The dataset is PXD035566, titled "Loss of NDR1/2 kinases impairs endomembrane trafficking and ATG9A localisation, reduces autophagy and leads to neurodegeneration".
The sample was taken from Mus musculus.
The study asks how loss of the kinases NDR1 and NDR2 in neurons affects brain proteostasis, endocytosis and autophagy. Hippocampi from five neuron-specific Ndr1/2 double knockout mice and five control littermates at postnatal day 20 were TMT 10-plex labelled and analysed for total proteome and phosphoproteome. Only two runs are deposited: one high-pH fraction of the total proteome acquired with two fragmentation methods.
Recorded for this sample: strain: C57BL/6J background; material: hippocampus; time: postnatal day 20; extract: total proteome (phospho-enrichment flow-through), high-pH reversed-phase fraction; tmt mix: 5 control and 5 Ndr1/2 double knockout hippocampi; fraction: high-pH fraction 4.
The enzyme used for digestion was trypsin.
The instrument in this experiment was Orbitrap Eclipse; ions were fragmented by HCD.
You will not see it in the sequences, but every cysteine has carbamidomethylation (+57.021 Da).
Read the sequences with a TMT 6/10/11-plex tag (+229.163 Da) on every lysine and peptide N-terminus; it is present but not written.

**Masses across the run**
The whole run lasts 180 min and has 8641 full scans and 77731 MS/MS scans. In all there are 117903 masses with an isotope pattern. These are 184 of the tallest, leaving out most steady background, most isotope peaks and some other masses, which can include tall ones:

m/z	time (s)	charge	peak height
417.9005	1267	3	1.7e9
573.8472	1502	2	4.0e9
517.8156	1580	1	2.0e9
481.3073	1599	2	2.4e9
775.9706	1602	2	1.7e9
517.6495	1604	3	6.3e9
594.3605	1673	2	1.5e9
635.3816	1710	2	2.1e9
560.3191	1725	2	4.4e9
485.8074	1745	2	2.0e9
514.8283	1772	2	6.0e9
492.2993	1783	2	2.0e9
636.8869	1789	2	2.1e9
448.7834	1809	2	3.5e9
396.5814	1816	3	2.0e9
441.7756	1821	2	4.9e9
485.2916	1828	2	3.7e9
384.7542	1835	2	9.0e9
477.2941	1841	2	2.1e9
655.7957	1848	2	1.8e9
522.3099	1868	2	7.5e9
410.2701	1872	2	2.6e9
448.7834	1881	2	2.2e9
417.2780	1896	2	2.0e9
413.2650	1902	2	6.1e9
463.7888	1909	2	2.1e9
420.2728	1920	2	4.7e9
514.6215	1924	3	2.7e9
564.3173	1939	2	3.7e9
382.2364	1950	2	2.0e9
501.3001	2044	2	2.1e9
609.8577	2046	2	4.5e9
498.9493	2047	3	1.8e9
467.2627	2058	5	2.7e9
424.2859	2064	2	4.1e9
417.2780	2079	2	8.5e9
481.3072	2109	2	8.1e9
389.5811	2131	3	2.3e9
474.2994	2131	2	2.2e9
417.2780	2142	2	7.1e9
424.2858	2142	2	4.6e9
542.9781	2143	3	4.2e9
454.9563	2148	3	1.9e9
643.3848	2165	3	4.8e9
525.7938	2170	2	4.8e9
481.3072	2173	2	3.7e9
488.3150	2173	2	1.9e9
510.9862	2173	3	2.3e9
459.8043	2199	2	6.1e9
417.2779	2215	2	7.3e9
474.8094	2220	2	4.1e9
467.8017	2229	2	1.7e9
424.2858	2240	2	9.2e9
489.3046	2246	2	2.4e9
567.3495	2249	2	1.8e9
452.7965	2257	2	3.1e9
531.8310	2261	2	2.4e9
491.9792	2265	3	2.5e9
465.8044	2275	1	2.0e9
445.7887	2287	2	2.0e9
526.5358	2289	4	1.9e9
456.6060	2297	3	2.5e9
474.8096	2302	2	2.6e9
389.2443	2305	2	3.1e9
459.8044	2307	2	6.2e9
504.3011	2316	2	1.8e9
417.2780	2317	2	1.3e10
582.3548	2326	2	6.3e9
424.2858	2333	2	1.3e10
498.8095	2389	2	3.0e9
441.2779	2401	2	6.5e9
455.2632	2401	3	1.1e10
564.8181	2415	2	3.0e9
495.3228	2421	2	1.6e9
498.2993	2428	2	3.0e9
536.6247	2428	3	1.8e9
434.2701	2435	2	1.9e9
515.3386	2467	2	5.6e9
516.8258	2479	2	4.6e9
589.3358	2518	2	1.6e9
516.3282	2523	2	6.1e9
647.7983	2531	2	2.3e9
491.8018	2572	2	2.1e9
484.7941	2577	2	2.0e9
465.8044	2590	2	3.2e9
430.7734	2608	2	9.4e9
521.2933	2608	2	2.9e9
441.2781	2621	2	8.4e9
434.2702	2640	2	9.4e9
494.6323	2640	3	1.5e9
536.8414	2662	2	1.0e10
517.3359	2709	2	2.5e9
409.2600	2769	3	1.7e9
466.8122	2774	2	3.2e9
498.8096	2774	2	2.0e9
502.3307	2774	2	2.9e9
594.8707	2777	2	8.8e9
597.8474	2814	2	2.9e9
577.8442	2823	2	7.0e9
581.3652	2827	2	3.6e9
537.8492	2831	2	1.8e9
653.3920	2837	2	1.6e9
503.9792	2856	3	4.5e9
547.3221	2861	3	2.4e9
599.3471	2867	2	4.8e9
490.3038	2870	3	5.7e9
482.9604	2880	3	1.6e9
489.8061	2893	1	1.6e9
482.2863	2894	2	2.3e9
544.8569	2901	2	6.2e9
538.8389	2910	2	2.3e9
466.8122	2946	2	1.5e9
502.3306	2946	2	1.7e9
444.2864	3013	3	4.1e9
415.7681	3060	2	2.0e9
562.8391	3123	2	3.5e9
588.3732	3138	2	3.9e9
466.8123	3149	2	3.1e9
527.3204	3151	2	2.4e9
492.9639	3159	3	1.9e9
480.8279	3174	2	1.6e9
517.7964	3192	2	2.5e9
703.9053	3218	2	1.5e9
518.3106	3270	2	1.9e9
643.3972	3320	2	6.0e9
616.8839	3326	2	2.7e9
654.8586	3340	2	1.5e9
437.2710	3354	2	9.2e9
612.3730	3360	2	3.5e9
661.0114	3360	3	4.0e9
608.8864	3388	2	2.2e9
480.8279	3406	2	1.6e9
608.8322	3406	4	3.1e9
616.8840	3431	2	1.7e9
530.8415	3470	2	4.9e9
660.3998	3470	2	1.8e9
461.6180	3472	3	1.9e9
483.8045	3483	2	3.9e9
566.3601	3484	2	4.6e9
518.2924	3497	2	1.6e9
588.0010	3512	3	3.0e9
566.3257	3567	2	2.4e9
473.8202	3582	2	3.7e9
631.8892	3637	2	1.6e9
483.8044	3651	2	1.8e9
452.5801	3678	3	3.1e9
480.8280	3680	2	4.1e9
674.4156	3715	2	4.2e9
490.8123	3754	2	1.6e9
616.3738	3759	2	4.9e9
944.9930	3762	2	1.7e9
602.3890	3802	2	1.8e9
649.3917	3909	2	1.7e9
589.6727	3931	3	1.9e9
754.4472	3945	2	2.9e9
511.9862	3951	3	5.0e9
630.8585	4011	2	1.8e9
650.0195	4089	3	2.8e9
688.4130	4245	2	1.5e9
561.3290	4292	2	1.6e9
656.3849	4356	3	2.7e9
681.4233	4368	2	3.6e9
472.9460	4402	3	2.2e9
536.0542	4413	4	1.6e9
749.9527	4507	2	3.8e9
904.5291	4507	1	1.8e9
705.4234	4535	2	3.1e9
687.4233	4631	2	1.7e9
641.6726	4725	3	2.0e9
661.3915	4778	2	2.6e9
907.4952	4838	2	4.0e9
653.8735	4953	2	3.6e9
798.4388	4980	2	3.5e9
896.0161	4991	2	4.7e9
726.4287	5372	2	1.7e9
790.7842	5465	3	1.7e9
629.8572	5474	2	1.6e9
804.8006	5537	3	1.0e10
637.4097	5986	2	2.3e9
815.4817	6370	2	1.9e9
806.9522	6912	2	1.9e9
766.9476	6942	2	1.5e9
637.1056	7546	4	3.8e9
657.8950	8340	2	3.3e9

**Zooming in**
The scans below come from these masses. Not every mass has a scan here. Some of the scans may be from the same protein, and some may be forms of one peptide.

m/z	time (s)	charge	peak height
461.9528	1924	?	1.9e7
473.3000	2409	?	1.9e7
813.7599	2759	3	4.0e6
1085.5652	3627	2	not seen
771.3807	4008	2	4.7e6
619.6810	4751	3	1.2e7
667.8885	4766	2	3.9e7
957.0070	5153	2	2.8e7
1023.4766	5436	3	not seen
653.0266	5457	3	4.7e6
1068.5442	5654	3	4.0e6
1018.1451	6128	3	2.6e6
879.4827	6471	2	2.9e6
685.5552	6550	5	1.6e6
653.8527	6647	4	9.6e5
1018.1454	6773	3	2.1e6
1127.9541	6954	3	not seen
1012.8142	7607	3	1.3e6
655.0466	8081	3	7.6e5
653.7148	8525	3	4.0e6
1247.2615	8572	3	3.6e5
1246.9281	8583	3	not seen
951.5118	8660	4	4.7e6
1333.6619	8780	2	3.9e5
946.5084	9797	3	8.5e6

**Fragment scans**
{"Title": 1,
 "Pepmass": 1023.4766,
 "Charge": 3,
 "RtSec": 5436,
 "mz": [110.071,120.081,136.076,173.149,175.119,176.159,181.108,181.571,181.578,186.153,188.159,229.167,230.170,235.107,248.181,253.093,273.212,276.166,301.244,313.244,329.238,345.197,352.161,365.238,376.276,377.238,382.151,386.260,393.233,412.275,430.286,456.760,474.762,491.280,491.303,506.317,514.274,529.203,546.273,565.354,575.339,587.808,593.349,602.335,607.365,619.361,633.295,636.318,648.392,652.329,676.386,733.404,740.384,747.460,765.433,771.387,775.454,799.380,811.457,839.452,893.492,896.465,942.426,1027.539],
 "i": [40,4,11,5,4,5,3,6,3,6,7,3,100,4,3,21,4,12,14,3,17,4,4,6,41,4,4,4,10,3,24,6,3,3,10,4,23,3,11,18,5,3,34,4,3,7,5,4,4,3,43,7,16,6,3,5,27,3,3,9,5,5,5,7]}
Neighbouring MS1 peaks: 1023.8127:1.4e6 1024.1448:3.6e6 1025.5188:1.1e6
Peak annotations: 110.071: immonium H, 120.081: immonium F, 136.076: immonium Y, 230.170: intact tag, 253.093: internal-HD, 301.244: a1, 329.238: b1, 352.161: internal-VHD, 376.276: y1, 412.275: b2-18, 430.286: b2, 491.303: y2, 529.203: internal-HDFE, 546.273: b7^2+, 565.354: a3, 575.339: b3-18, 593.349: b3, 602.335: y3-17, 619.361: y3, 676.386: b4-64, 733.404: y4, 740.384: b4, 775.454: b5-64, 811.457: a5, 839.452: b5, 896.465: y5, 1027.539: b7-64
Match: VTYM(+15.99)VHDFEEGGGVAM(+15.99)GMYNQDK
Match confidence: low, 60%
Other possibilities: VTYM(+15.99)VHDFEEGGGVAMGM(+15.99)YNQDK, low, 40%
The doubt is over which residue is modified.

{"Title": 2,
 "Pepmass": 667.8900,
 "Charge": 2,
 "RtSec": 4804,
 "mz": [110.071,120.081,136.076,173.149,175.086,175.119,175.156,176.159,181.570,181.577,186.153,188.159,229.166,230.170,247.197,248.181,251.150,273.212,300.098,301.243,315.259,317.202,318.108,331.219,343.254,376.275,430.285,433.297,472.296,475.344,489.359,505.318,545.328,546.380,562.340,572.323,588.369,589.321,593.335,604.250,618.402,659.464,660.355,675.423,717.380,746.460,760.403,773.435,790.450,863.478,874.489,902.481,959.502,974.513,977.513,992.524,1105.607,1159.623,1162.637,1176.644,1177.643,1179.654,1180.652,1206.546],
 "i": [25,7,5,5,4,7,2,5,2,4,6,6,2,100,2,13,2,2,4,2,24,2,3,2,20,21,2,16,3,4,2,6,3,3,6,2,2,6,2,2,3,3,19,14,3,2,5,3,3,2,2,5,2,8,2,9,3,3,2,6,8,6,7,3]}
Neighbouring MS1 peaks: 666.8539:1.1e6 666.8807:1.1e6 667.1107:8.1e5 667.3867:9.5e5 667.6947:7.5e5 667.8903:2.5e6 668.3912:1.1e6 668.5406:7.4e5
Peak annotations: 230.170: intact tag, 315.259: a1, 343.254: b1, 376.275: y1, 505.318: y2, 589.321: b3, 618.402: y3, 717.380: b4, 746.460: y4, 959.502: b6, 974.513: y6-18, 992.524: y6
Match: IMDQIEK
Match confidence: high, 99%

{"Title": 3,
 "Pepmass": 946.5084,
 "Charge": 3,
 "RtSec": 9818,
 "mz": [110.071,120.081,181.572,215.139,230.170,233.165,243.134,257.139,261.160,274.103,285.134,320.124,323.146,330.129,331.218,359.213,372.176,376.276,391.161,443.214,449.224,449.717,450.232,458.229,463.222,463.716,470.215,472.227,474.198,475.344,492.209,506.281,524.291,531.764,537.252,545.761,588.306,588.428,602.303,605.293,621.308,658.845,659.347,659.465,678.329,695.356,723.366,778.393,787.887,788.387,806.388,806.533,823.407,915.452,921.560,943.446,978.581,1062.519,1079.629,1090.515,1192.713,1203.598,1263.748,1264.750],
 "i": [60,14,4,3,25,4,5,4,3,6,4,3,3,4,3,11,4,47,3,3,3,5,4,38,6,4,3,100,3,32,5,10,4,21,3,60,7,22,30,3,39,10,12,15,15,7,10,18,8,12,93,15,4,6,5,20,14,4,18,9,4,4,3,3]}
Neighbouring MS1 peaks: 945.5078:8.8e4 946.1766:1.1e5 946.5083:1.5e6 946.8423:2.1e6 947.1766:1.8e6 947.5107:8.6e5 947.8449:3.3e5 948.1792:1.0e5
Peak annotations: no ion series assigned
Match: no reliable match
Seems to contain ions of: EFNGQHFILEEAITGDFALVK/3 at m/z 946.18, with 376.276: y1, 475.344: y2, 506.281: b2, 588.428: y3, 659.465: y4, 806.533: y5, 921.560: y6, 978.581: y7, 1079.629: y8, 1192.713: y9, 1263.748: y10

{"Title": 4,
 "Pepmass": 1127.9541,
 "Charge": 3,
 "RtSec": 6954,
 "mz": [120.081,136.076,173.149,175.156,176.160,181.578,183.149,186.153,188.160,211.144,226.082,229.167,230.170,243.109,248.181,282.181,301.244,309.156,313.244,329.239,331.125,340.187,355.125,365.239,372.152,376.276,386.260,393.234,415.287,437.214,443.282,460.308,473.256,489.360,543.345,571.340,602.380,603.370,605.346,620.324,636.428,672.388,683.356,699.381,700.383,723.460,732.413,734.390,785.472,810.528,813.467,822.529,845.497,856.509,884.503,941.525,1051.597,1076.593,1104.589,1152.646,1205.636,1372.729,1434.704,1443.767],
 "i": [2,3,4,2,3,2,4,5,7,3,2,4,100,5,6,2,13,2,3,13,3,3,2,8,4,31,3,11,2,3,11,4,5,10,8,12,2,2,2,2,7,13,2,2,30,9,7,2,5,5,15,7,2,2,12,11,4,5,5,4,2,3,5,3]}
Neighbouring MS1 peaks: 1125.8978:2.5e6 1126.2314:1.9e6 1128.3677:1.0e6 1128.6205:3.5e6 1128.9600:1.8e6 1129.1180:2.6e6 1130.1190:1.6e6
Peak annotations: 136.076: immonium Y, 230.170: intact tag, 365.239: a1, 376.276: y1, 393.234: b1, 603.370: b3, 605.346: y3, 732.413: b4, 734.390: y4, 845.497: b5
Match: YPLEIKPPNQPLAAIDSENVENDK
Match confidence: fairly high, 90%
Probably co-isolated: VNQELAGYTGGDVSFIK/2 at m/z 1128.62, with 443.282: b2, 489.360: y2, 571.340: b3, 636.428: y3, 700.383: b4, 723.460: y4, 813.467: b5, 822.529: y5, 884.503: b6, 941.525: b7, 1051.597: y8, 1104.589: b8, 1152.646: y9, 1205.636: b9, 1372.729: y11, 1434.704: b12, 1443.767: y12

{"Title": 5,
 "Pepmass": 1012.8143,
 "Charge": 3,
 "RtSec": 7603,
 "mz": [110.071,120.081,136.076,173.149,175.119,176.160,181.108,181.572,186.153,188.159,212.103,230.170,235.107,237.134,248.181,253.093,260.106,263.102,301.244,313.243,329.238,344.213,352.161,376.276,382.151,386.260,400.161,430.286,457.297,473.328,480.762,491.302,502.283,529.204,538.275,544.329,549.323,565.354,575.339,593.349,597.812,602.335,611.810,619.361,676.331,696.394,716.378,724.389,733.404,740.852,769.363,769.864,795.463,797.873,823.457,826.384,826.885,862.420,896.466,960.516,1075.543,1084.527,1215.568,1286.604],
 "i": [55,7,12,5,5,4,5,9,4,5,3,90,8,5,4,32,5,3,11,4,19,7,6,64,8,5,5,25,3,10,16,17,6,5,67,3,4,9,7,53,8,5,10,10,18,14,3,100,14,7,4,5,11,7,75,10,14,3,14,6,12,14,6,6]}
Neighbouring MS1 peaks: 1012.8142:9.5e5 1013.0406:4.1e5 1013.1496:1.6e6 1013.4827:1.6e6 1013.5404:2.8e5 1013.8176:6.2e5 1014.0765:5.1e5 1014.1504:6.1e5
Peak annotations: 110.071: immonium H, 120.081: immonium F, 136.076: immonium Y, 230.170: intact tag, 235.107: internal-DF-28, 237.134: internal-VH, 253.093: internal-HD, 260.106: internal-AMG, 263.102: internal-DF, 301.244: a1, 329.238: b1, 352.161: internal-VHD, 376.276: y1, 400.161: internal-HDF, 430.286: b2, 480.762: b6^2+, 491.302: y2, 529.204: internal-HDFE, 538.275: b7^2+, 565.354: a3, 575.339: b3-18, 593.349: b3, 602.335: y3-17, 611.810: b8^2+, 619.361: y3, 676.331: b9^2+, 696.394: a4, 716.378: y4-17, 724.389: b4, 733.404: y4, 740.852: b10^2+, 769.363: b11^2+, 769.864: y13-18^2+, 795.463: a5, 797.873: b12^2+, 823.457: b5, 826.384: b13^2+, 826.885: b13^2+ isotope, 896.466: y5, 960.516: b6, 1075.543: b7, 1084.527: y7, 1215.568: y8, 1286.604: y9
Match: VTYMVHDFEEGGGVAMGMYNQDK
Match confidence: high, 99%

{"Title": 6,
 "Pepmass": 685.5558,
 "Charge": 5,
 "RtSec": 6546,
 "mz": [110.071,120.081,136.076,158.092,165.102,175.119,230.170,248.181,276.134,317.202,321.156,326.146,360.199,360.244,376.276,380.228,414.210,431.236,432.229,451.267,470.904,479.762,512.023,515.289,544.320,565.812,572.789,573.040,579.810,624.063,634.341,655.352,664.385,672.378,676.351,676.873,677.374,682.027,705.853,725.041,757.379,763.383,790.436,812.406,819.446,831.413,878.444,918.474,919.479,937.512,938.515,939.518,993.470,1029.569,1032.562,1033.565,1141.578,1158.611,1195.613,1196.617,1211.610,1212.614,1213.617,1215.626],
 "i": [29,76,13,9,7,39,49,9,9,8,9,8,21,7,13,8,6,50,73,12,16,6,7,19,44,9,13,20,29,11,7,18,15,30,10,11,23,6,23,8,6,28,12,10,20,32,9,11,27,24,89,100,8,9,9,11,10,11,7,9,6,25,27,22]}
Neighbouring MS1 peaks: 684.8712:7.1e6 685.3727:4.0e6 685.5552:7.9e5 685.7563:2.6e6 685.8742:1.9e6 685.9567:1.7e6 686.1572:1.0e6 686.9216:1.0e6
Peak annotations: 110.071: immonium H, 120.081: immonium F, 158.092: y1-17, 175.119: y1, 230.170: intact tag, 276.134: internal-FQ, 360.199: y3, 414.210: y4-17, 431.236: y4, 470.904: b9^3+, 515.289: b6^2+, 544.320: y5, 579.810: b7^2+, 655.352: y6-17, 672.378: y6, 682.027: b12^3+, 705.853: b9^2+, 725.041: b13^3+, 763.383: b14^3+, 812.406: b15^3+, 819.446: y7, 831.413: b16^3+, 1029.569: b6, 1141.578: b7-17, 1158.611: b7
Match: RCQILEEHDFKEEDFGLFQLAGQR
Match confidence: high, 99%
Probably co-isolated: SDPFLELYR/2 at m/z 684.87, with 432.229: b2, 451.267: y3, 676.351: b4, 918.474: b6, 937.512: y7

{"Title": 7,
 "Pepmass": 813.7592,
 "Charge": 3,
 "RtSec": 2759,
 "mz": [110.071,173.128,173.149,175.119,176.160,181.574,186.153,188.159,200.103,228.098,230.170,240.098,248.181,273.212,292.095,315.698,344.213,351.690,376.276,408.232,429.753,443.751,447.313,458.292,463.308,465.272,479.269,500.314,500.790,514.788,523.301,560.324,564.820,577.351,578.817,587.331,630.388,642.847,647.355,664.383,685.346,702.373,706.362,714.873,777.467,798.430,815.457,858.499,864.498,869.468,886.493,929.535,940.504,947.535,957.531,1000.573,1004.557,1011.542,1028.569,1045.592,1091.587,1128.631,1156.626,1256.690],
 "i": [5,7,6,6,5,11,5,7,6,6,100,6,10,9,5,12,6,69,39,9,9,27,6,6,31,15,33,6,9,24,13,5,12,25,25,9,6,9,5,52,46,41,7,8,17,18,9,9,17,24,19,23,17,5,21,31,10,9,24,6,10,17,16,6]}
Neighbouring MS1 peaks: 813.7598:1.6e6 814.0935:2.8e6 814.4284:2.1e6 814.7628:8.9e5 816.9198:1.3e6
Peak annotations: 200.103: internal-AQ, 230.170: intact tag, 292.095: internal-SGM(+15.99), 344.213: b1, 351.690: b4^2+, 376.276: y1, 408.232: b5^2+, 443.751: b6^2+, 463.308: y2, 479.269: b7^2+, 500.314: b2, 514.788: b8^2+, 560.324: y3-17, 577.351: y3, 578.817: b9^2+, 642.847: b10^2+, 647.355: y4-17, 664.383: y4, 685.346: b4-17, 702.373: b4, 706.362: y11^2+, 714.873: b12^2+, 777.467: y5, 798.430: b5-17, 815.457: b5, 858.499: a6, 864.498: y6, 886.493: b6, 929.535: a7, 940.504: b7-17, 947.535: y7-64, 957.531: b7, 1000.573: a8, 1004.557: y8-64, 1011.542: y7, 1028.569: b8, 1091.587: y9-64, 1128.631: a9, 1156.626: b9
Match: NRSDIAAAQQSGM(+15.99)SLSNSK
Match confidence: high, 99%

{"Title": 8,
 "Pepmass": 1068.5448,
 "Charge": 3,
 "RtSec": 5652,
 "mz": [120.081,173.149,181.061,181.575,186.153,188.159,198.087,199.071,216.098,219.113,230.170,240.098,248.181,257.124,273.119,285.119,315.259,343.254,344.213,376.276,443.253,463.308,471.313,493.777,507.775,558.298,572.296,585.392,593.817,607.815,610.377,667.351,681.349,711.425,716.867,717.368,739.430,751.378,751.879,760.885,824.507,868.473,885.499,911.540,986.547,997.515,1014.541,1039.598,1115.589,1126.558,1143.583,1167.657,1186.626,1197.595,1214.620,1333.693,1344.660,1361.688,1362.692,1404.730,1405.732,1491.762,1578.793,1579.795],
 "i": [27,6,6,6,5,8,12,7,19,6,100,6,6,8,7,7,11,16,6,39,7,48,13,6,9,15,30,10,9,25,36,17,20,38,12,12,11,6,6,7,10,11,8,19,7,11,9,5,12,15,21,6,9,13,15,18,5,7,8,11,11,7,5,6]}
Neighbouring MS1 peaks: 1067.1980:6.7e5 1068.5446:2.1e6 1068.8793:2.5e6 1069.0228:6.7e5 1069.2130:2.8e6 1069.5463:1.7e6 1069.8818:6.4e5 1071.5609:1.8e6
Peak annotations: 120.081: immonium F, 198.087: internal-SQ-18, 216.098: internal-SQ, 219.113: internal-AF, 230.170: intact tag, 257.124: internal-QGA, 273.119: internal-SQG, 315.259: a1, 343.254: b1, 376.276: y1, 443.253: b5^2+, 463.308: y2, 471.313: b2, 507.775: b6^2+, 572.296: b7^2+, 607.815: b8^2+, 610.377: y3, 681.349: b9^2+, 711.425: y4, 716.867: b10^2+, 717.368: b10^2+ isotope, 739.430: b4-17, 751.378: b11-18^2+, 751.879: b11-18^2+ isotope, 824.507: y5, 868.473: b5-17, 885.499: b5, 911.540: y6, 986.547: a6, 997.515: b6-17, 1014.541: b6, 1039.598: y7, 1115.589: a7, 1126.558: b7-17, 1143.583: b7, 1167.657: y9, 1186.626: a8, 1197.595: b8-17, 1214.620: b8, 1333.693: a9, 1344.660: b9-17, 1361.688: b9, 1362.692: b9 isotope
Match: LQREEEEAFASSQSSQGAQSLTFSK
Match confidence: high, 99%

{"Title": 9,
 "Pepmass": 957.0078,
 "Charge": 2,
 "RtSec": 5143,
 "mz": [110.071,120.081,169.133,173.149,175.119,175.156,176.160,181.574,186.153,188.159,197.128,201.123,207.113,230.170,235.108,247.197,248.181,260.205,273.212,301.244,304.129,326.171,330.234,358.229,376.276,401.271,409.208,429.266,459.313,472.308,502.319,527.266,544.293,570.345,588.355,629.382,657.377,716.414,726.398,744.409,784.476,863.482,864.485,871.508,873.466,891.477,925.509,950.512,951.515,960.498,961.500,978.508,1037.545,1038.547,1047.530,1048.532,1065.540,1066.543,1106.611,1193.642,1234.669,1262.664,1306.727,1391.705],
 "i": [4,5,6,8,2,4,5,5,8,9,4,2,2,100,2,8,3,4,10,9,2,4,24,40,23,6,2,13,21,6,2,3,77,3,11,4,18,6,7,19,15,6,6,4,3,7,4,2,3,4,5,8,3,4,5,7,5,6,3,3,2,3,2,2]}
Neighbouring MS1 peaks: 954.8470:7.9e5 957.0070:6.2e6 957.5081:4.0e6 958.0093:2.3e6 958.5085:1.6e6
Peak annotations: 120.081: immonium F, 169.133: internal-PV-28, 197.128: internal-PV, 201.123: internal-LS, 207.113: internal-SF-28, 230.170: intact tag, 235.108: internal-SF, 326.171: internal-PVE, 330.234: a1, 358.229: b1, 376.276: y1, 401.271: a2, 429.266: b2, 459.313: y2-64, 527.266: b3-17, 544.293: b3, 588.355: y3-64, 629.382: a4, 657.377: b4, 716.414: a5, 726.398: b5-18, 744.409: b5, 784.476: y5-64, 863.482: a6, 864.485: a6 isotope, 871.508: y6-64, 873.466: b6-18, 891.477: b6, 950.512: a7, 960.498: b7-18, 978.508: b7, 1037.545: a8, 1038.547: a8 isotope, 1047.530: b8-18, 1065.540: b8, 1066.543: b8 isotope
Match: QADLSFSSPVEM(+15.99)K
Match confidence: high, 99%

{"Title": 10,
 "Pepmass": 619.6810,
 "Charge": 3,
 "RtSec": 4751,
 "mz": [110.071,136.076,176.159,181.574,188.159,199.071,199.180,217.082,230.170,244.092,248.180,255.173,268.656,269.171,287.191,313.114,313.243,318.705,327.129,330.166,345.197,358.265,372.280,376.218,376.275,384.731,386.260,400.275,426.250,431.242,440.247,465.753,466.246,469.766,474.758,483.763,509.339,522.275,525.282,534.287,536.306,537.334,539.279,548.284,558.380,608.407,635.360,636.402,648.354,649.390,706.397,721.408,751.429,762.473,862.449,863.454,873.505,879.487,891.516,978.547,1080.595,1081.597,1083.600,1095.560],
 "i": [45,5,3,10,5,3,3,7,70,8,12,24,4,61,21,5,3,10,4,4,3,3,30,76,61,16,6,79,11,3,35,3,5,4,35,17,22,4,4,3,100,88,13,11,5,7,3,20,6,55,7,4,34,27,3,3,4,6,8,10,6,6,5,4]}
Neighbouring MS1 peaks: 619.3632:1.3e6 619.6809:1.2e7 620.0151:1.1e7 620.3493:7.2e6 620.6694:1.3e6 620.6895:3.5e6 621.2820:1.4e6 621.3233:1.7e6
Peak annotations: 110.071: immonium H, 199.071: internal-SE-18, 217.082: internal-SE, 230.170: intact tag, 244.092: internal-DQ, 268.656: y2^2+, 269.171: b3^2+, 287.191: b1, 318.705: b4^2+, 330.166: internal-SEL, 358.265: y1-18, 372.280: a2, 376.218: b5^2+, 376.275: y1, 400.275: b2, 431.242: b6-18^2+, 440.247: b6^2+, 474.758: b7-18^2+, 483.763: b7^2+, 509.339: a3, 536.306: y2, 537.334: b3, 539.279: b8-18^2+, 548.284: b8^2+, 608.407: a4, 636.402: b4, 649.390: y3, 751.429: b5, 762.473: y4, 873.505: y5-18, 879.487: b6, 891.516: y5, 978.547: y6, 1095.560: b8
Match: GIHVDQSELLCK
Match confidence: high, 99%

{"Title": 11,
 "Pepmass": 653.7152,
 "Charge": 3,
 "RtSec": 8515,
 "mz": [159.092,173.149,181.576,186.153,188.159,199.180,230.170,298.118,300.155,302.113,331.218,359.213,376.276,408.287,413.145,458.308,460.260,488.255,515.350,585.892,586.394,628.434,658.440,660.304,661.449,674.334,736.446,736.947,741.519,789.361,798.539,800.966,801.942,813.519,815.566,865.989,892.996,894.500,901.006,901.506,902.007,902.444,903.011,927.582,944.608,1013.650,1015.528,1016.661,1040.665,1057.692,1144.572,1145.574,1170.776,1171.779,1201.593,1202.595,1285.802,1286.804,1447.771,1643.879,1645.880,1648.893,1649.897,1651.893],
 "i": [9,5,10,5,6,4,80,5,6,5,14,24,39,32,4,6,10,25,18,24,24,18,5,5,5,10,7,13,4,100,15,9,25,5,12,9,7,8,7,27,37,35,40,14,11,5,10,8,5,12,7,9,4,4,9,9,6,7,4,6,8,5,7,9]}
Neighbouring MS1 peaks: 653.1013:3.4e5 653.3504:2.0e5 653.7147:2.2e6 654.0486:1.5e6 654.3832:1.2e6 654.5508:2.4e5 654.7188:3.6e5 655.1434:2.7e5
Peak annotations: 159.092: immonium W, 230.170: intact tag, 300.155: internal-IEG, 302.113: internal-WD, 331.218: a1, 359.213: b1, 376.276: y1, 408.287: y5^2+, 460.260: a2, 488.255: b2, 515.350: y2-17, 585.892: y8^2+, 586.394: y8^2+ isotope, 628.434: y3-17, 674.334: b3, 736.446: y10^2+, 741.519: y4-17, 789.361: b4, 798.539: y5-17, 800.966: y11^2+, 815.566: y5, 902.444: b5, 927.582: y6-17, 944.608: y6, 1015.528: b6, 1040.665: y7-17, 1057.692: y7, 1144.572: b7, 1145.574: b7 isotope, 1170.776: y8, 1171.779: y8 isotope, 1201.593: b8, 1202.595: b8 isotope, 1285.802: y9, 1286.804: y9 isotope
Match: EEWDIIEGLIRK
Match confidence: high, 99%

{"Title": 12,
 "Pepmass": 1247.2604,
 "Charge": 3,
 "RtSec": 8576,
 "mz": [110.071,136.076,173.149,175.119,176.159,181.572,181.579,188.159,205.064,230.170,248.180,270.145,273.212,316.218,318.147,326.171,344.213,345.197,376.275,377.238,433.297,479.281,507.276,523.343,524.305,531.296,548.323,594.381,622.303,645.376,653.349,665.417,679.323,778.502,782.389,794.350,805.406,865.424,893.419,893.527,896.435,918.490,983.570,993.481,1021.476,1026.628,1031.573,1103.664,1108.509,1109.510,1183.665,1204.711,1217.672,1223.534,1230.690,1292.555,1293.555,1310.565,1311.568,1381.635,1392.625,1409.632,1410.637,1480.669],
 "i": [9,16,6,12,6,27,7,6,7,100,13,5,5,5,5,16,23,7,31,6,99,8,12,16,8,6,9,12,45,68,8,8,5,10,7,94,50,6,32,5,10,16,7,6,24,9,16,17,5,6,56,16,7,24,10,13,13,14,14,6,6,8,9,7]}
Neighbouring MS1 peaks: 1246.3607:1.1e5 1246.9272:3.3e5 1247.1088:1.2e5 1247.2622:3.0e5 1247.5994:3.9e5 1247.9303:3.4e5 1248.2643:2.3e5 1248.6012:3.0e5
Peak annotations: 136.076: immonium Y, 230.170: intact tag, 316.218: a1, 344.213: b1, 376.275: y1, 433.297: y2, 479.281: a2, 507.276: b2, 531.296: y3-17, 548.323: y3, 622.303: b3, 645.376: y4, 679.323: b4, 794.350: b5, 805.406: y5, 865.424: a6, 893.419: b6, 918.490: y6, 993.481: a7, 1021.476: b7, 1031.573: y7, 1108.509: b8, 1109.510: b8 isotope, 1217.672: y9, 1223.534: b9, 1292.555: b10-18, 1293.555: b10-18 isotope, 1310.565: b10, 1311.568: b10 isotope, 1381.635: a11, 1409.632: b11, 1410.637: b11 isotope, 1480.669: b12
Match: NYDGDVQSDSVAQGYGSLGMM(+15.99)TSVLICPDGK as its M+1 isotope
Match confidence: low, 50%
Other possibilities: NYDGDVQSDSVAQGYGSLGM(+15.99)MTSVLICPDGK as its M+1 isotope, low, 50%
The doubt is over which residue is modified.

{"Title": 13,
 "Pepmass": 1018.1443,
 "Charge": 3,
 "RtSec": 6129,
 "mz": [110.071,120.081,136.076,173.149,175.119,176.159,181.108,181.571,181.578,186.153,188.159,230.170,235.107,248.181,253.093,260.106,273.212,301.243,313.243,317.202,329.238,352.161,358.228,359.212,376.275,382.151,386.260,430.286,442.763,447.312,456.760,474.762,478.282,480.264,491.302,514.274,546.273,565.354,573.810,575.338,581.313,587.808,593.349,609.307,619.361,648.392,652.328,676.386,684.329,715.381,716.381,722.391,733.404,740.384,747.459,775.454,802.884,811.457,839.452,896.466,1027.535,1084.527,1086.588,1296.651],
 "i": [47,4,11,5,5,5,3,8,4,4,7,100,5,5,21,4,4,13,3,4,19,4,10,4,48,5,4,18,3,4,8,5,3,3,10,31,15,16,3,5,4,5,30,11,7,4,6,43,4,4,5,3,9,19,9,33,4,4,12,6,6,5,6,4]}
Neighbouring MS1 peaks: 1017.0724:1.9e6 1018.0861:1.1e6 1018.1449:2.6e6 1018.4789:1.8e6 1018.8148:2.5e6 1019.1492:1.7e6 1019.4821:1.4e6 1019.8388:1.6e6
Against scan 5, this peptide measures about 15.99 Da heavier. Recurring here: that scan's b2, b3, y1, y2, y3, y4, y5 and y7. Shifted by that mass, divided by the ion's charge: scan 5's b4 to 740.384, b5 to 839.452, b7^2+ to 546.273, b9^2+ to 684.329.
Peak annotations: 110.071: immonium H, 120.081: immonium F, 136.076: immonium Y, 230.170: intact tag, 253.093: internal-HD, 260.106: internal-AMG, 301.243: a1, 329.238: b1, 352.161: internal-VHD, 376.275: y1, 430.286: b2, 491.302: y2, 546.273: b7^2+, 565.354: a3, 575.338: b3-18, 593.349: b3, 619.361: y3, 676.386: b4-64, 684.329: b9^2+, 716.381: y4-17, 733.404: y4, 740.384: b4, 775.454: b5-64, 811.457: a5, 839.452: b5, 896.466: y5, 1027.535: b7-64, 1084.527: y7
Match: VTYM(+15.99)VHDFEEGGGVAMGMYNQDK
Match confidence: high, 99%

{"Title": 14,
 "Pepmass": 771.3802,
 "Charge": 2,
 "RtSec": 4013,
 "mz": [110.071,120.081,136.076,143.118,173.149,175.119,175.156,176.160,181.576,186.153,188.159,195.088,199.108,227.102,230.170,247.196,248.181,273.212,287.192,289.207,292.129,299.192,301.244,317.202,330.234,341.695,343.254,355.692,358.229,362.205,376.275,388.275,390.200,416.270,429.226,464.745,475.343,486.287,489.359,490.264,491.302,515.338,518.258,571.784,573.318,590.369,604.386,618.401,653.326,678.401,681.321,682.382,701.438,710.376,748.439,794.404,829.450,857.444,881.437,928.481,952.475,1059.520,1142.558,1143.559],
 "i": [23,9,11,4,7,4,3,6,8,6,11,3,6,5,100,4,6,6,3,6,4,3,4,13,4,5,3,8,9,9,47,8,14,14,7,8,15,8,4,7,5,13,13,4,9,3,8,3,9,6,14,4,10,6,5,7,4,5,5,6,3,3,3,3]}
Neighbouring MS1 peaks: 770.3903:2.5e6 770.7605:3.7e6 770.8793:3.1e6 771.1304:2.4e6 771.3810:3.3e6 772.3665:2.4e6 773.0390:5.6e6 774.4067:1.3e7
Peak annotations: no ion series assigned
Match: no reliable match
Seems to contain ions of: CQYISAVDK/2 at m/z 771.42, with 376.275: y1, 491.302: y2, 518.258: b2, 590.369: y3, 681.321: b3, 748.439: y5, 794.404: b4, 881.437: b5, 952.475: b6

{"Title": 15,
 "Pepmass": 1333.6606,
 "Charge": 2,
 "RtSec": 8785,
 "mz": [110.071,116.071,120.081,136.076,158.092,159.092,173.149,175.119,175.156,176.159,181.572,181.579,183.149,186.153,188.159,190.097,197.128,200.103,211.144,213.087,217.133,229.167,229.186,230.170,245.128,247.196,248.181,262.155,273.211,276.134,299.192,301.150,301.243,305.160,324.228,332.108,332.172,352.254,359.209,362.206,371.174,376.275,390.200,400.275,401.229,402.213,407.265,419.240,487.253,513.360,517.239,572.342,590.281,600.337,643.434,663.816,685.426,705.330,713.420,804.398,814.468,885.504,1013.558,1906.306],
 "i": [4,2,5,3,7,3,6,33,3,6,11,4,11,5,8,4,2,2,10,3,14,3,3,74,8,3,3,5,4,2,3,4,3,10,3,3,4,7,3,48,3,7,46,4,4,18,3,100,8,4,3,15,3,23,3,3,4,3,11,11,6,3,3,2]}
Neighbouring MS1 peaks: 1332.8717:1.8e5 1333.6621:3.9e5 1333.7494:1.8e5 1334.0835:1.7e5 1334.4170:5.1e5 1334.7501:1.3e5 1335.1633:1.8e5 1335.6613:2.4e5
Peak annotations: 120.081: immonium F, 158.092: y1-17, 175.119: y1, 183.149: internal-PL-28, 200.103: internal-AQ, 211.144: internal-PL, 213.087: internal-DP, 217.133: internal-PF-28, 230.170: intact tag, 245.128: internal-PF, 276.134: internal-QF, 301.150: internal-TAQ, 305.160: y2-17, 324.228: internal-PLL, 332.108: internal-SED, 362.206: a1, 390.200: b1, 401.229: y3-18, 402.213: y3-17, 419.240: y3, 487.253: b2, 517.239: y4-17, 572.342: a3, 600.337: b3, 685.426: a4, 705.330: y6, 713.420: b4, 804.398: y7, 814.468: b5, 885.504: b6, 1013.558: b7
Match: CPLLTAQFLEQSEDVGNDPFR as its M+1 isotope
Match confidence: high, 99%

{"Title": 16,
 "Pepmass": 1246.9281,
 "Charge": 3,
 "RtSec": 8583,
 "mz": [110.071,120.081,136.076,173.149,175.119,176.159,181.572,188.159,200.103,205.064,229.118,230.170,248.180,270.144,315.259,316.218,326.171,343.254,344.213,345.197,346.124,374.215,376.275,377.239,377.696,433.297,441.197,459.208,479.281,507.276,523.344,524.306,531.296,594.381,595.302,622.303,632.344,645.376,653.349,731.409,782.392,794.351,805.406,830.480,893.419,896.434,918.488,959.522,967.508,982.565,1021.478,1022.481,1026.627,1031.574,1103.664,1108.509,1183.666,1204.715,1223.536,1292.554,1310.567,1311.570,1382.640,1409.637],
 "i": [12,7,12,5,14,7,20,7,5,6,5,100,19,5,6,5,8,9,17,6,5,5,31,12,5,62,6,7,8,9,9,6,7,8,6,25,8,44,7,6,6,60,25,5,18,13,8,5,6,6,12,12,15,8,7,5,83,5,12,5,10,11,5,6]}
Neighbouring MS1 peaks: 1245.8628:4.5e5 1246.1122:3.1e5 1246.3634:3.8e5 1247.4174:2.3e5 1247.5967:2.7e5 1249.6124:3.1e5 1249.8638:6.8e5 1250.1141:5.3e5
Peak annotations: 136.076: immonium Y, 200.103: internal-AQ, 230.170: intact tag, 316.218: a1, 344.213: b1, 376.275: y1, 433.297: y2, 479.281: a2, 507.276: b2, 531.296: y3-17, 622.303: b3, 645.376: y4, 794.351: b5, 805.406: y5, 893.419: b6, 918.488: y6, 1021.478: b7, 1022.481: b7 isotope, 1031.574: y7, 1108.509: b8, 1223.536: b9, 1292.554: b10-18, 1310.567: b10, 1311.570: b10 isotope, 1409.637: b11
Match: NYDGDVQSDSVAQGYGSLGMM(+15.99)TSVLICPDGK
Match confidence: low, 50%
Other possibilities: NYDGDVQSDSVAQGYGSLGM(+15.99)MTSVLICPDGK, low, 45%
The doubt is over which residue is modified.

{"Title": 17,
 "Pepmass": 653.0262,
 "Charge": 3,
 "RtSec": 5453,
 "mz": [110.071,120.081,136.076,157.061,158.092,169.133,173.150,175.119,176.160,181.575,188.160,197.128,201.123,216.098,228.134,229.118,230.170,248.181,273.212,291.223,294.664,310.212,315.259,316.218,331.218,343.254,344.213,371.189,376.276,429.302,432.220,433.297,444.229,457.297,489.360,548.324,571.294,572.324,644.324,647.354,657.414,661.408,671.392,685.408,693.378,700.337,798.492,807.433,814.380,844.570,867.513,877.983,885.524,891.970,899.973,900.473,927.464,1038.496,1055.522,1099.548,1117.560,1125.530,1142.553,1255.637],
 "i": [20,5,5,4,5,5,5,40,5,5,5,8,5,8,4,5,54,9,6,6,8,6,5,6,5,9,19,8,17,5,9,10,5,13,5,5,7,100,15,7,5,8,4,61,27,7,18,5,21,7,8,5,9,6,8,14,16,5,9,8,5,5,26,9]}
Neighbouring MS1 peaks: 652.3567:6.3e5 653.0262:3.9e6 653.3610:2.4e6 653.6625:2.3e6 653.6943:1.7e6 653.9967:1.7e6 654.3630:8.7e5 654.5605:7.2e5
Peak annotations: 158.092: y1-17, 175.119: y1, 201.123: internal-LS, 216.098: internal-SQ, 228.134: internal-LN, 229.118: internal-LD, 230.170: intact tag, 294.664: y4^2+, 316.218: a1, 344.213: b1, 429.302: a2, 432.220: y3, 457.297: b2, 571.294: y4-17, 572.324: b3, 647.354: p-17^3+, 657.414: a4, 685.408: b4, 693.378: y11^2+, 700.337: y5-17, 798.492: b5, 807.433: y13^2+, 814.380: y6-17, 867.513: b6-18, 885.524: b6, 927.464: y7-17, 1055.522: y8-17, 1142.553: y9-17, 1255.637: y10-17
Match: NLDLLSQLNERQER
Match confidence: high, 99%

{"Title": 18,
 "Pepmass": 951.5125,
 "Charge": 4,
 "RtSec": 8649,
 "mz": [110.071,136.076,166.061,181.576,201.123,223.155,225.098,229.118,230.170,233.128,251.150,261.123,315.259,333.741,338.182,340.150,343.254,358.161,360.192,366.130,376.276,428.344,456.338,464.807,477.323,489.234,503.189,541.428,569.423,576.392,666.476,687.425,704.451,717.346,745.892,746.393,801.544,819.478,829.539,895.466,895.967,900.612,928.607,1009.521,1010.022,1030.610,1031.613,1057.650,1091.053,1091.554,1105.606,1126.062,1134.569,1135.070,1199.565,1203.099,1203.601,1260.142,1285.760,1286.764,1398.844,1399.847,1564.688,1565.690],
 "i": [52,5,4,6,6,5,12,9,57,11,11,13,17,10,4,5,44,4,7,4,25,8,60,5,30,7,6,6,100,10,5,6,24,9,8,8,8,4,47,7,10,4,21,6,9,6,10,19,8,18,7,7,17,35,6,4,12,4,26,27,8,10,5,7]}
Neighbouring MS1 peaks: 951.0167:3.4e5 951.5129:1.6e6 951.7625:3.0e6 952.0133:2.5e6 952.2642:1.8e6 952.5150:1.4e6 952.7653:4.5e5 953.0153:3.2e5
Peak annotations: 110.071: immonium H, 136.076: immonium Y, 201.123: internal-VT, 223.155: internal-LH-28, 225.098: internal-HS, 229.118: internal-VE, 230.170: intact tag, 233.128: internal-PY-28, 251.150: internal-LH, 261.123: internal-PY, 315.259: a1, 338.182: internal-LHS, 340.150: internal-ELD-18, 343.254: b1, 358.161: internal-ELD, 360.192: internal-PYV, 366.130: internal-SYD, 376.276: y1, 428.344: a2, 456.338: b2, 477.323: y2, 489.234: internal-PYVE, 503.189: internal-HSYD, 541.428: a3, 569.423: b3, 576.392: y3, 666.476: b4, 687.425: y4-17, 704.451: y4, 717.346: internal-PYVELD, 745.892: y11^2+, 746.393: y11^2+ isotope, 801.544: a5, 819.478: y5, 829.539: b5, 895.466: y14^2+, 895.967: y14^2+ isotope, 900.612: a6, 928.607: b6, 1009.521: y16^2+, 1010.022: y16^2+ isotope, 1057.650: b7, 1091.053: y17^2+, 1091.554: y17^2+ isotope, 1105.606: y8, 1126.062: y18-17^2+, 1134.569: y18^2+, 1135.070: y18^2+ isotope, 1203.099: y19^2+, 1203.601: y9-17, 1285.760: b9, 1286.764: b9 isotope, 1398.844: b10, 1399.847: b10 isotope
Match: LILPYVELDLHSYDLGIENRDATNDQVTK
Match confidence: high, 99%

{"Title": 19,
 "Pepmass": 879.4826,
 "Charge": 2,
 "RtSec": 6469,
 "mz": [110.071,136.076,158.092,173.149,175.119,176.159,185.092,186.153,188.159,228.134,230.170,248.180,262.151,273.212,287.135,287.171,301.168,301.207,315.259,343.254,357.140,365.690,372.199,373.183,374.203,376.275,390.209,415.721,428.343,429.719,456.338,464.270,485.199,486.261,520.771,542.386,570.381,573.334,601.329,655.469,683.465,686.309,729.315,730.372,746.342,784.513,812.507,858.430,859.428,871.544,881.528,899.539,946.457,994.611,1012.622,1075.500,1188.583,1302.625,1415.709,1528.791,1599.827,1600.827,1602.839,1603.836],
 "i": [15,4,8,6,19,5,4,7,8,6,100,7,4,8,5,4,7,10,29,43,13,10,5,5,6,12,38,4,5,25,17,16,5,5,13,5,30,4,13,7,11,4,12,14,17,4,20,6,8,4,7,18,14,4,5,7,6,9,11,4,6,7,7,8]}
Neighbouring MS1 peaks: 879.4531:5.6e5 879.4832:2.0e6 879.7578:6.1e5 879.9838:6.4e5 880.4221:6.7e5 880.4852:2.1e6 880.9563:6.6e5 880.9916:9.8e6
Peak annotations: 158.092: y1-17, 175.119: y1, 185.092: internal-PS, 228.134: internal-LN, 230.170: intact tag, 262.151: y2, 315.259: a1, 343.254: b1, 357.140: internal-PSGD, 372.199: y3-18, 373.183: y3-17, 390.209: y3, 428.343: a2, 456.338: b2, 485.199: internal-PSGDQ, 542.386: a3, 570.381: b3, 655.469: a4, 683.465: b4, 729.315: y7-17, 746.342: y7, 784.513: a5, 812.507: b5, 859.428: y8, 871.544: a6, 881.528: b6-18, 899.539: b6, 946.457: y9, 994.611: b7-18, 1012.622: b7, 1075.500: y10, 1188.583: y11, 1302.625: y12, 1415.709: y13
Match: LLNLESLPSGDQSR
Match confidence: high, 99%

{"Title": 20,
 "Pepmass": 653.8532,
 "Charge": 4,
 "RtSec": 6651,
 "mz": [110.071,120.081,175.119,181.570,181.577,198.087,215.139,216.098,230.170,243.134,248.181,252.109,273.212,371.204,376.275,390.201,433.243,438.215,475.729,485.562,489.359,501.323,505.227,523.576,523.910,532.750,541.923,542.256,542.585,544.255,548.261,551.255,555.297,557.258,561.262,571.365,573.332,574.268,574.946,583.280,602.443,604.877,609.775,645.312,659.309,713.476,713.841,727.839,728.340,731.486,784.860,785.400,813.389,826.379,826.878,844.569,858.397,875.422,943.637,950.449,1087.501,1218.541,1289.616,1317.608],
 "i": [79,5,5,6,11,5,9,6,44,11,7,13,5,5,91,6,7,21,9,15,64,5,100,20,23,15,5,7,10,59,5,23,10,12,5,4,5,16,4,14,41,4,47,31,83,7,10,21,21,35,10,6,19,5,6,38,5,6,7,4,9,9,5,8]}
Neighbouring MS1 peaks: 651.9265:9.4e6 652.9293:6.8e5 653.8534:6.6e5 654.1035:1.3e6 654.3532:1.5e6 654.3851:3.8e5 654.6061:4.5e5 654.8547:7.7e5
Peak annotations: 110.071: immonium H, 198.087: internal-NT-18, 215.139: internal-LE-28, 216.098: internal-NT, 230.170: intact tag, 243.134: internal-LE, 252.109: internal-HN, 371.204: internal-DVR, 376.275: y1, 390.201: b1, 438.215: b5^2+, 485.562: b10^3+, 489.359: y2, 505.227: b2, 523.576: b11^3+, 523.910: b11^3+ isotope, 544.255: b7^2+, 557.258: b12^3+, 602.443: y3, 609.775: b8^2+, 659.309: b9^2+, 713.476: y4-18, 727.839: b10^2+, 728.340: b10^2+ isotope, 731.486: y4, 784.860: b11^2+, 826.379: b12-18^2+, 826.878: b12-17^2+, 844.569: y5, 858.397: b5-17, 875.422: b5, 943.637: y6, 1087.501: b7, 1218.541: b8, 1289.616: a9, 1317.608: b9
Match: CDVRDPDMVHNTVLELIK
Match confidence: high, 99%

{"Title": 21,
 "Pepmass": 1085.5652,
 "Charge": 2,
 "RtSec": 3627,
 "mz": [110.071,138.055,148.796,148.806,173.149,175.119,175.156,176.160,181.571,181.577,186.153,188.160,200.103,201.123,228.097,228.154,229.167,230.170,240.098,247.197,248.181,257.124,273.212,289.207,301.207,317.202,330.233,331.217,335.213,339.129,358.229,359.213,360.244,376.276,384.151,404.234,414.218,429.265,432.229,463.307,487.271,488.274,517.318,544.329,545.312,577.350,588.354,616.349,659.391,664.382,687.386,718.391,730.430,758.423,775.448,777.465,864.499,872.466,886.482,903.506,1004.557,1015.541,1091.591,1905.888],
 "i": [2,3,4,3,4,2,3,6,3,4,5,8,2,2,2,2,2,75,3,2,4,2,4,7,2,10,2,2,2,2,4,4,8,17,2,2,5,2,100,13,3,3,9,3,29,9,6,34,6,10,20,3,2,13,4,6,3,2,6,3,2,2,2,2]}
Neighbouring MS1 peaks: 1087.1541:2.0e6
Peak annotations: 200.103: internal-AQ, 201.123: internal-SL, 230.170: intact tag, 257.124: internal-QQ, 289.207: a1, 317.202: b1, 376.276: y1, 404.234: a2, 414.218: b2-18, 432.229: b2, 463.307: y2, 517.318: a3, 545.312: b3, 577.350: y3, 588.354: a4, 616.349: b4, 659.391: a5, 664.382: y4, 687.386: b5, 730.430: a6, 758.423: b6, 777.465: y5, 864.499: y6, 886.482: b7, 1004.557: y8-64, 1091.591: y9-64
Match: SDIAAAQQSGM(+15.99)SLSNSK as its M+1 isotope
Match confidence: high, 99%

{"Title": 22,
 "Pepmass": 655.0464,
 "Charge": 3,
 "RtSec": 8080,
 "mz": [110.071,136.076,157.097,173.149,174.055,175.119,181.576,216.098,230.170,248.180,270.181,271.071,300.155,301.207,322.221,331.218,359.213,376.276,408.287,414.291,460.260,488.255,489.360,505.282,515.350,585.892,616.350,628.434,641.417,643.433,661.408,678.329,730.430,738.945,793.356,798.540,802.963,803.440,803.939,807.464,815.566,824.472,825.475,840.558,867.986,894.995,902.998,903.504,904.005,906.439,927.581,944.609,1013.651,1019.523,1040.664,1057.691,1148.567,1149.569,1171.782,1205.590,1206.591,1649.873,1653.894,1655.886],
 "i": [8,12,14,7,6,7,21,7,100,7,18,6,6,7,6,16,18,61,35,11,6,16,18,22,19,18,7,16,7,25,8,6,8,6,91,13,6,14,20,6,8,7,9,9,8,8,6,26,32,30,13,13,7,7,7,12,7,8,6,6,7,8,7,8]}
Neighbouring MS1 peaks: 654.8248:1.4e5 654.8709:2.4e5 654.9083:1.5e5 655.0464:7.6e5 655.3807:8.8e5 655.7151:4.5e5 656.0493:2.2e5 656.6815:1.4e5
Against scan 11, the neutral mass is about 3.99 Da heavier. Recurring here: scan 11's b1, b2, y1, y5, y5^2+, y6, y7 and y8^2+. Moved by the same mass: scan 11's b3 to 678.329, b4 to 793.356, b5 to 906.439, b6 to 1019.523, b7 to 1148.567.
Peak annotations: 230.170: intact tag, 300.155: internal-IEG, 331.218: a1, 359.213: b1, 376.276: y1, 408.287: y5^2+, 460.260: a2, 488.255: b2, 515.350: y2-17, 585.892: y8^2+, 628.434: y3-17, 678.329: b3, 793.356: b4, 798.540: y5-17, 802.963: y11^2+, 815.566: y5, 906.439: b5, 927.581: y6-17, 944.609: y6, 1019.523: b6, 1040.664: y7-17, 1057.691: y7, 1148.567: b7, 1149.569: b7 isotope, 1205.590: b8, 1206.591: b8 isotope
Match: EEW(+3.99)DIIEGLIRK
Match confidence: fairly high, 90%

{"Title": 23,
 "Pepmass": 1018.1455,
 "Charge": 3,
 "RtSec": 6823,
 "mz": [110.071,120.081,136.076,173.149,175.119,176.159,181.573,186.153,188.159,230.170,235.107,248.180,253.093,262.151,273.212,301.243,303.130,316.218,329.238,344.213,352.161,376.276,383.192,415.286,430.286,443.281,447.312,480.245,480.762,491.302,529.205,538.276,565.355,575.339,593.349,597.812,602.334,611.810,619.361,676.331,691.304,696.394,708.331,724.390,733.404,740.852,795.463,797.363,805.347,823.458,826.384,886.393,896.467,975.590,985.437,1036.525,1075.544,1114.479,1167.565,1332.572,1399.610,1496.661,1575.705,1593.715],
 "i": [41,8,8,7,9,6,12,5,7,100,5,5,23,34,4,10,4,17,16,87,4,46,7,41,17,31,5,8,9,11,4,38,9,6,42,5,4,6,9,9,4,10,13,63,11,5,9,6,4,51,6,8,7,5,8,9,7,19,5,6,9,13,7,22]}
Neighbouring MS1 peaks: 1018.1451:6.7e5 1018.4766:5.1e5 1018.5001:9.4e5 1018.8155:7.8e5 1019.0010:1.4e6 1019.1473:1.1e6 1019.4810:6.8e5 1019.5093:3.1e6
Same precursor as scan 13, but 12 min later. A modification may sit on another residue here, which would move the fragments between the two sites. Shared peaks include that scan's b1, b2, b3, y1, y2, y3, y4 and y5.
Peak annotations: 110.071: immonium H, 120.081: immonium F, 136.076: immonium Y, 230.170: intact tag, 253.093: internal-HD, 301.243: a1, 329.238: b1, 352.161: internal-VHD, 376.276: y1, 430.286: b2, 480.762: b6^2+, 491.302: y2, 529.205: internal-HDFE, 538.276: b7^2+, 565.355: a3, 575.339: b3-18, 593.349: b3, 602.334: y3-17, 611.810: b8^2+, 619.361: y3, 676.331: b9^2+, 696.394: a4, 724.390: b4, 733.404: y4, 740.852: b10^2+, 795.463: a5, 823.458: b5, 826.384: b13^2+, 896.467: y5, 1075.544: b7, 1167.565: y8-64
Match: VTYMVHDFEEGGGVAM(+15.99)GMYNQDK
Match confidence: low, 60%
Other possibilities: VTYMVHDFEEGGGVAMGM(+15.99)YNQDK, low, 40%
The doubt is over which residue is modified.

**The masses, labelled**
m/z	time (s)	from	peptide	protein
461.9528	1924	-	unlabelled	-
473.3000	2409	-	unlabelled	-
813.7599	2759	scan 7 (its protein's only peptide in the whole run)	NRSDIAAAQQSGM(+15.99)SLSNSK	Septin8 (rests on one peptide)
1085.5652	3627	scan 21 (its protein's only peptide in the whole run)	SDIAAAQQSGM(+15.99)SLSNSK as its M+1 isotope	Septin8 (rests on one peptide)
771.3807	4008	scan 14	unlabelled	-
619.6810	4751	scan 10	GIHVDQSELLCK	Rabgef1
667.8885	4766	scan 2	IMDQIEK	Rabgef1
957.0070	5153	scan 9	QADLSFSSPVEM(+15.99)K	Hnrnpc
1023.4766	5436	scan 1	VTYM(+15.99)VHDFEEGGGVAM(+15.99)GMYNQDK (site uncertain)	Idh1
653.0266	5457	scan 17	NLDLLSQLNERQER	Rabgef1
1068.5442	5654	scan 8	LQREEEEAFASSQSSQGAQSLTFSK	Rabgef1
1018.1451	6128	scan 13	VTYM(+15.99)VHDFEEGGGVAMGMYNQDK	Idh1
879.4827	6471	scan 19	LLNLESLPSGDQSR	Supv3l1
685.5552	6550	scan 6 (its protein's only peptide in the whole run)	RCQILEEHDFKEEDFGLFQLAGQR	Glmn (rests on one peptide)
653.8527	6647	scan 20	CDVRDPDMVHNTVLELIK	Decr1
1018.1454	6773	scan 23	VTYMVHDFEEGGGVAM(+15.99)GMYNQDK (site uncertain)	Idh1
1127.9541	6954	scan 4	YPLEIKPPNQPLAAIDSENVENDK	Rabgef1
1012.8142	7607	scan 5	VTYMVHDFEEGGGVAMGMYNQDK	Idh1
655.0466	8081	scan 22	EEW(+3.99)DIIEGLIRK	Decr1
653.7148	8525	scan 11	EEWDIIEGLIRK	Decr1
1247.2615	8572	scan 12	NYDGDVQSDSVAQGYGSLGMM(+15.99)TSVLICPDGK as its M+1 isotope (site uncertain)	Idh1
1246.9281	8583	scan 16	NYDGDVQSDSVAQGYGSLGMM(+15.99)TSVLICPDGK (site uncertain)	Idh1
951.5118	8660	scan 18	LILPYVELDLHSYDLGIENRDATNDQVTK	Idh1
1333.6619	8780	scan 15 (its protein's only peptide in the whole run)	CPLLTAQFLEQSEDVGNDPFR as its M+1 isotope	Glmn (rests on one peptide)
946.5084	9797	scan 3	unlabelled	-

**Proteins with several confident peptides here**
- Scans 1, 5, 12, 13, 16, 18 and 23: 3 peptides of Isocitrate dehydrogenase [NADP] cytoplasmic (Idh1, O88844). These scans cover residues 30-58, 165-187 and 271-301 of its 414 residues.
- Scans 2, 4, 8, 10 and 17: 5 peptides of Rab5 GDP/GTP exchange factor (Rabgef1, Q9JM13). These scans cover residues 9-20, 61-85, 207-213, 413-426 and 456-479 of its 491 residues.
- Scans 6 and 15: 2 peptides of Glomulin (Glmn, Q8BZM1). These scans cover residues 12-35 and 217-237 of its 596 residues.
- Scans 7 and 21: 2 peptides of Septin 8 (Septin8, B1AQZ0). These scans cover residues 429-447 of its 484 residues.
- Scans 11, 20 and 22: 2 peptides of 2,4-dienoyl-CoA reductase [(3E)-enoyl-CoA-producing], mitochondrial (Decr1, Q9CQ62). These scans cover residues 116-133 and 320-331 of its 335 residues.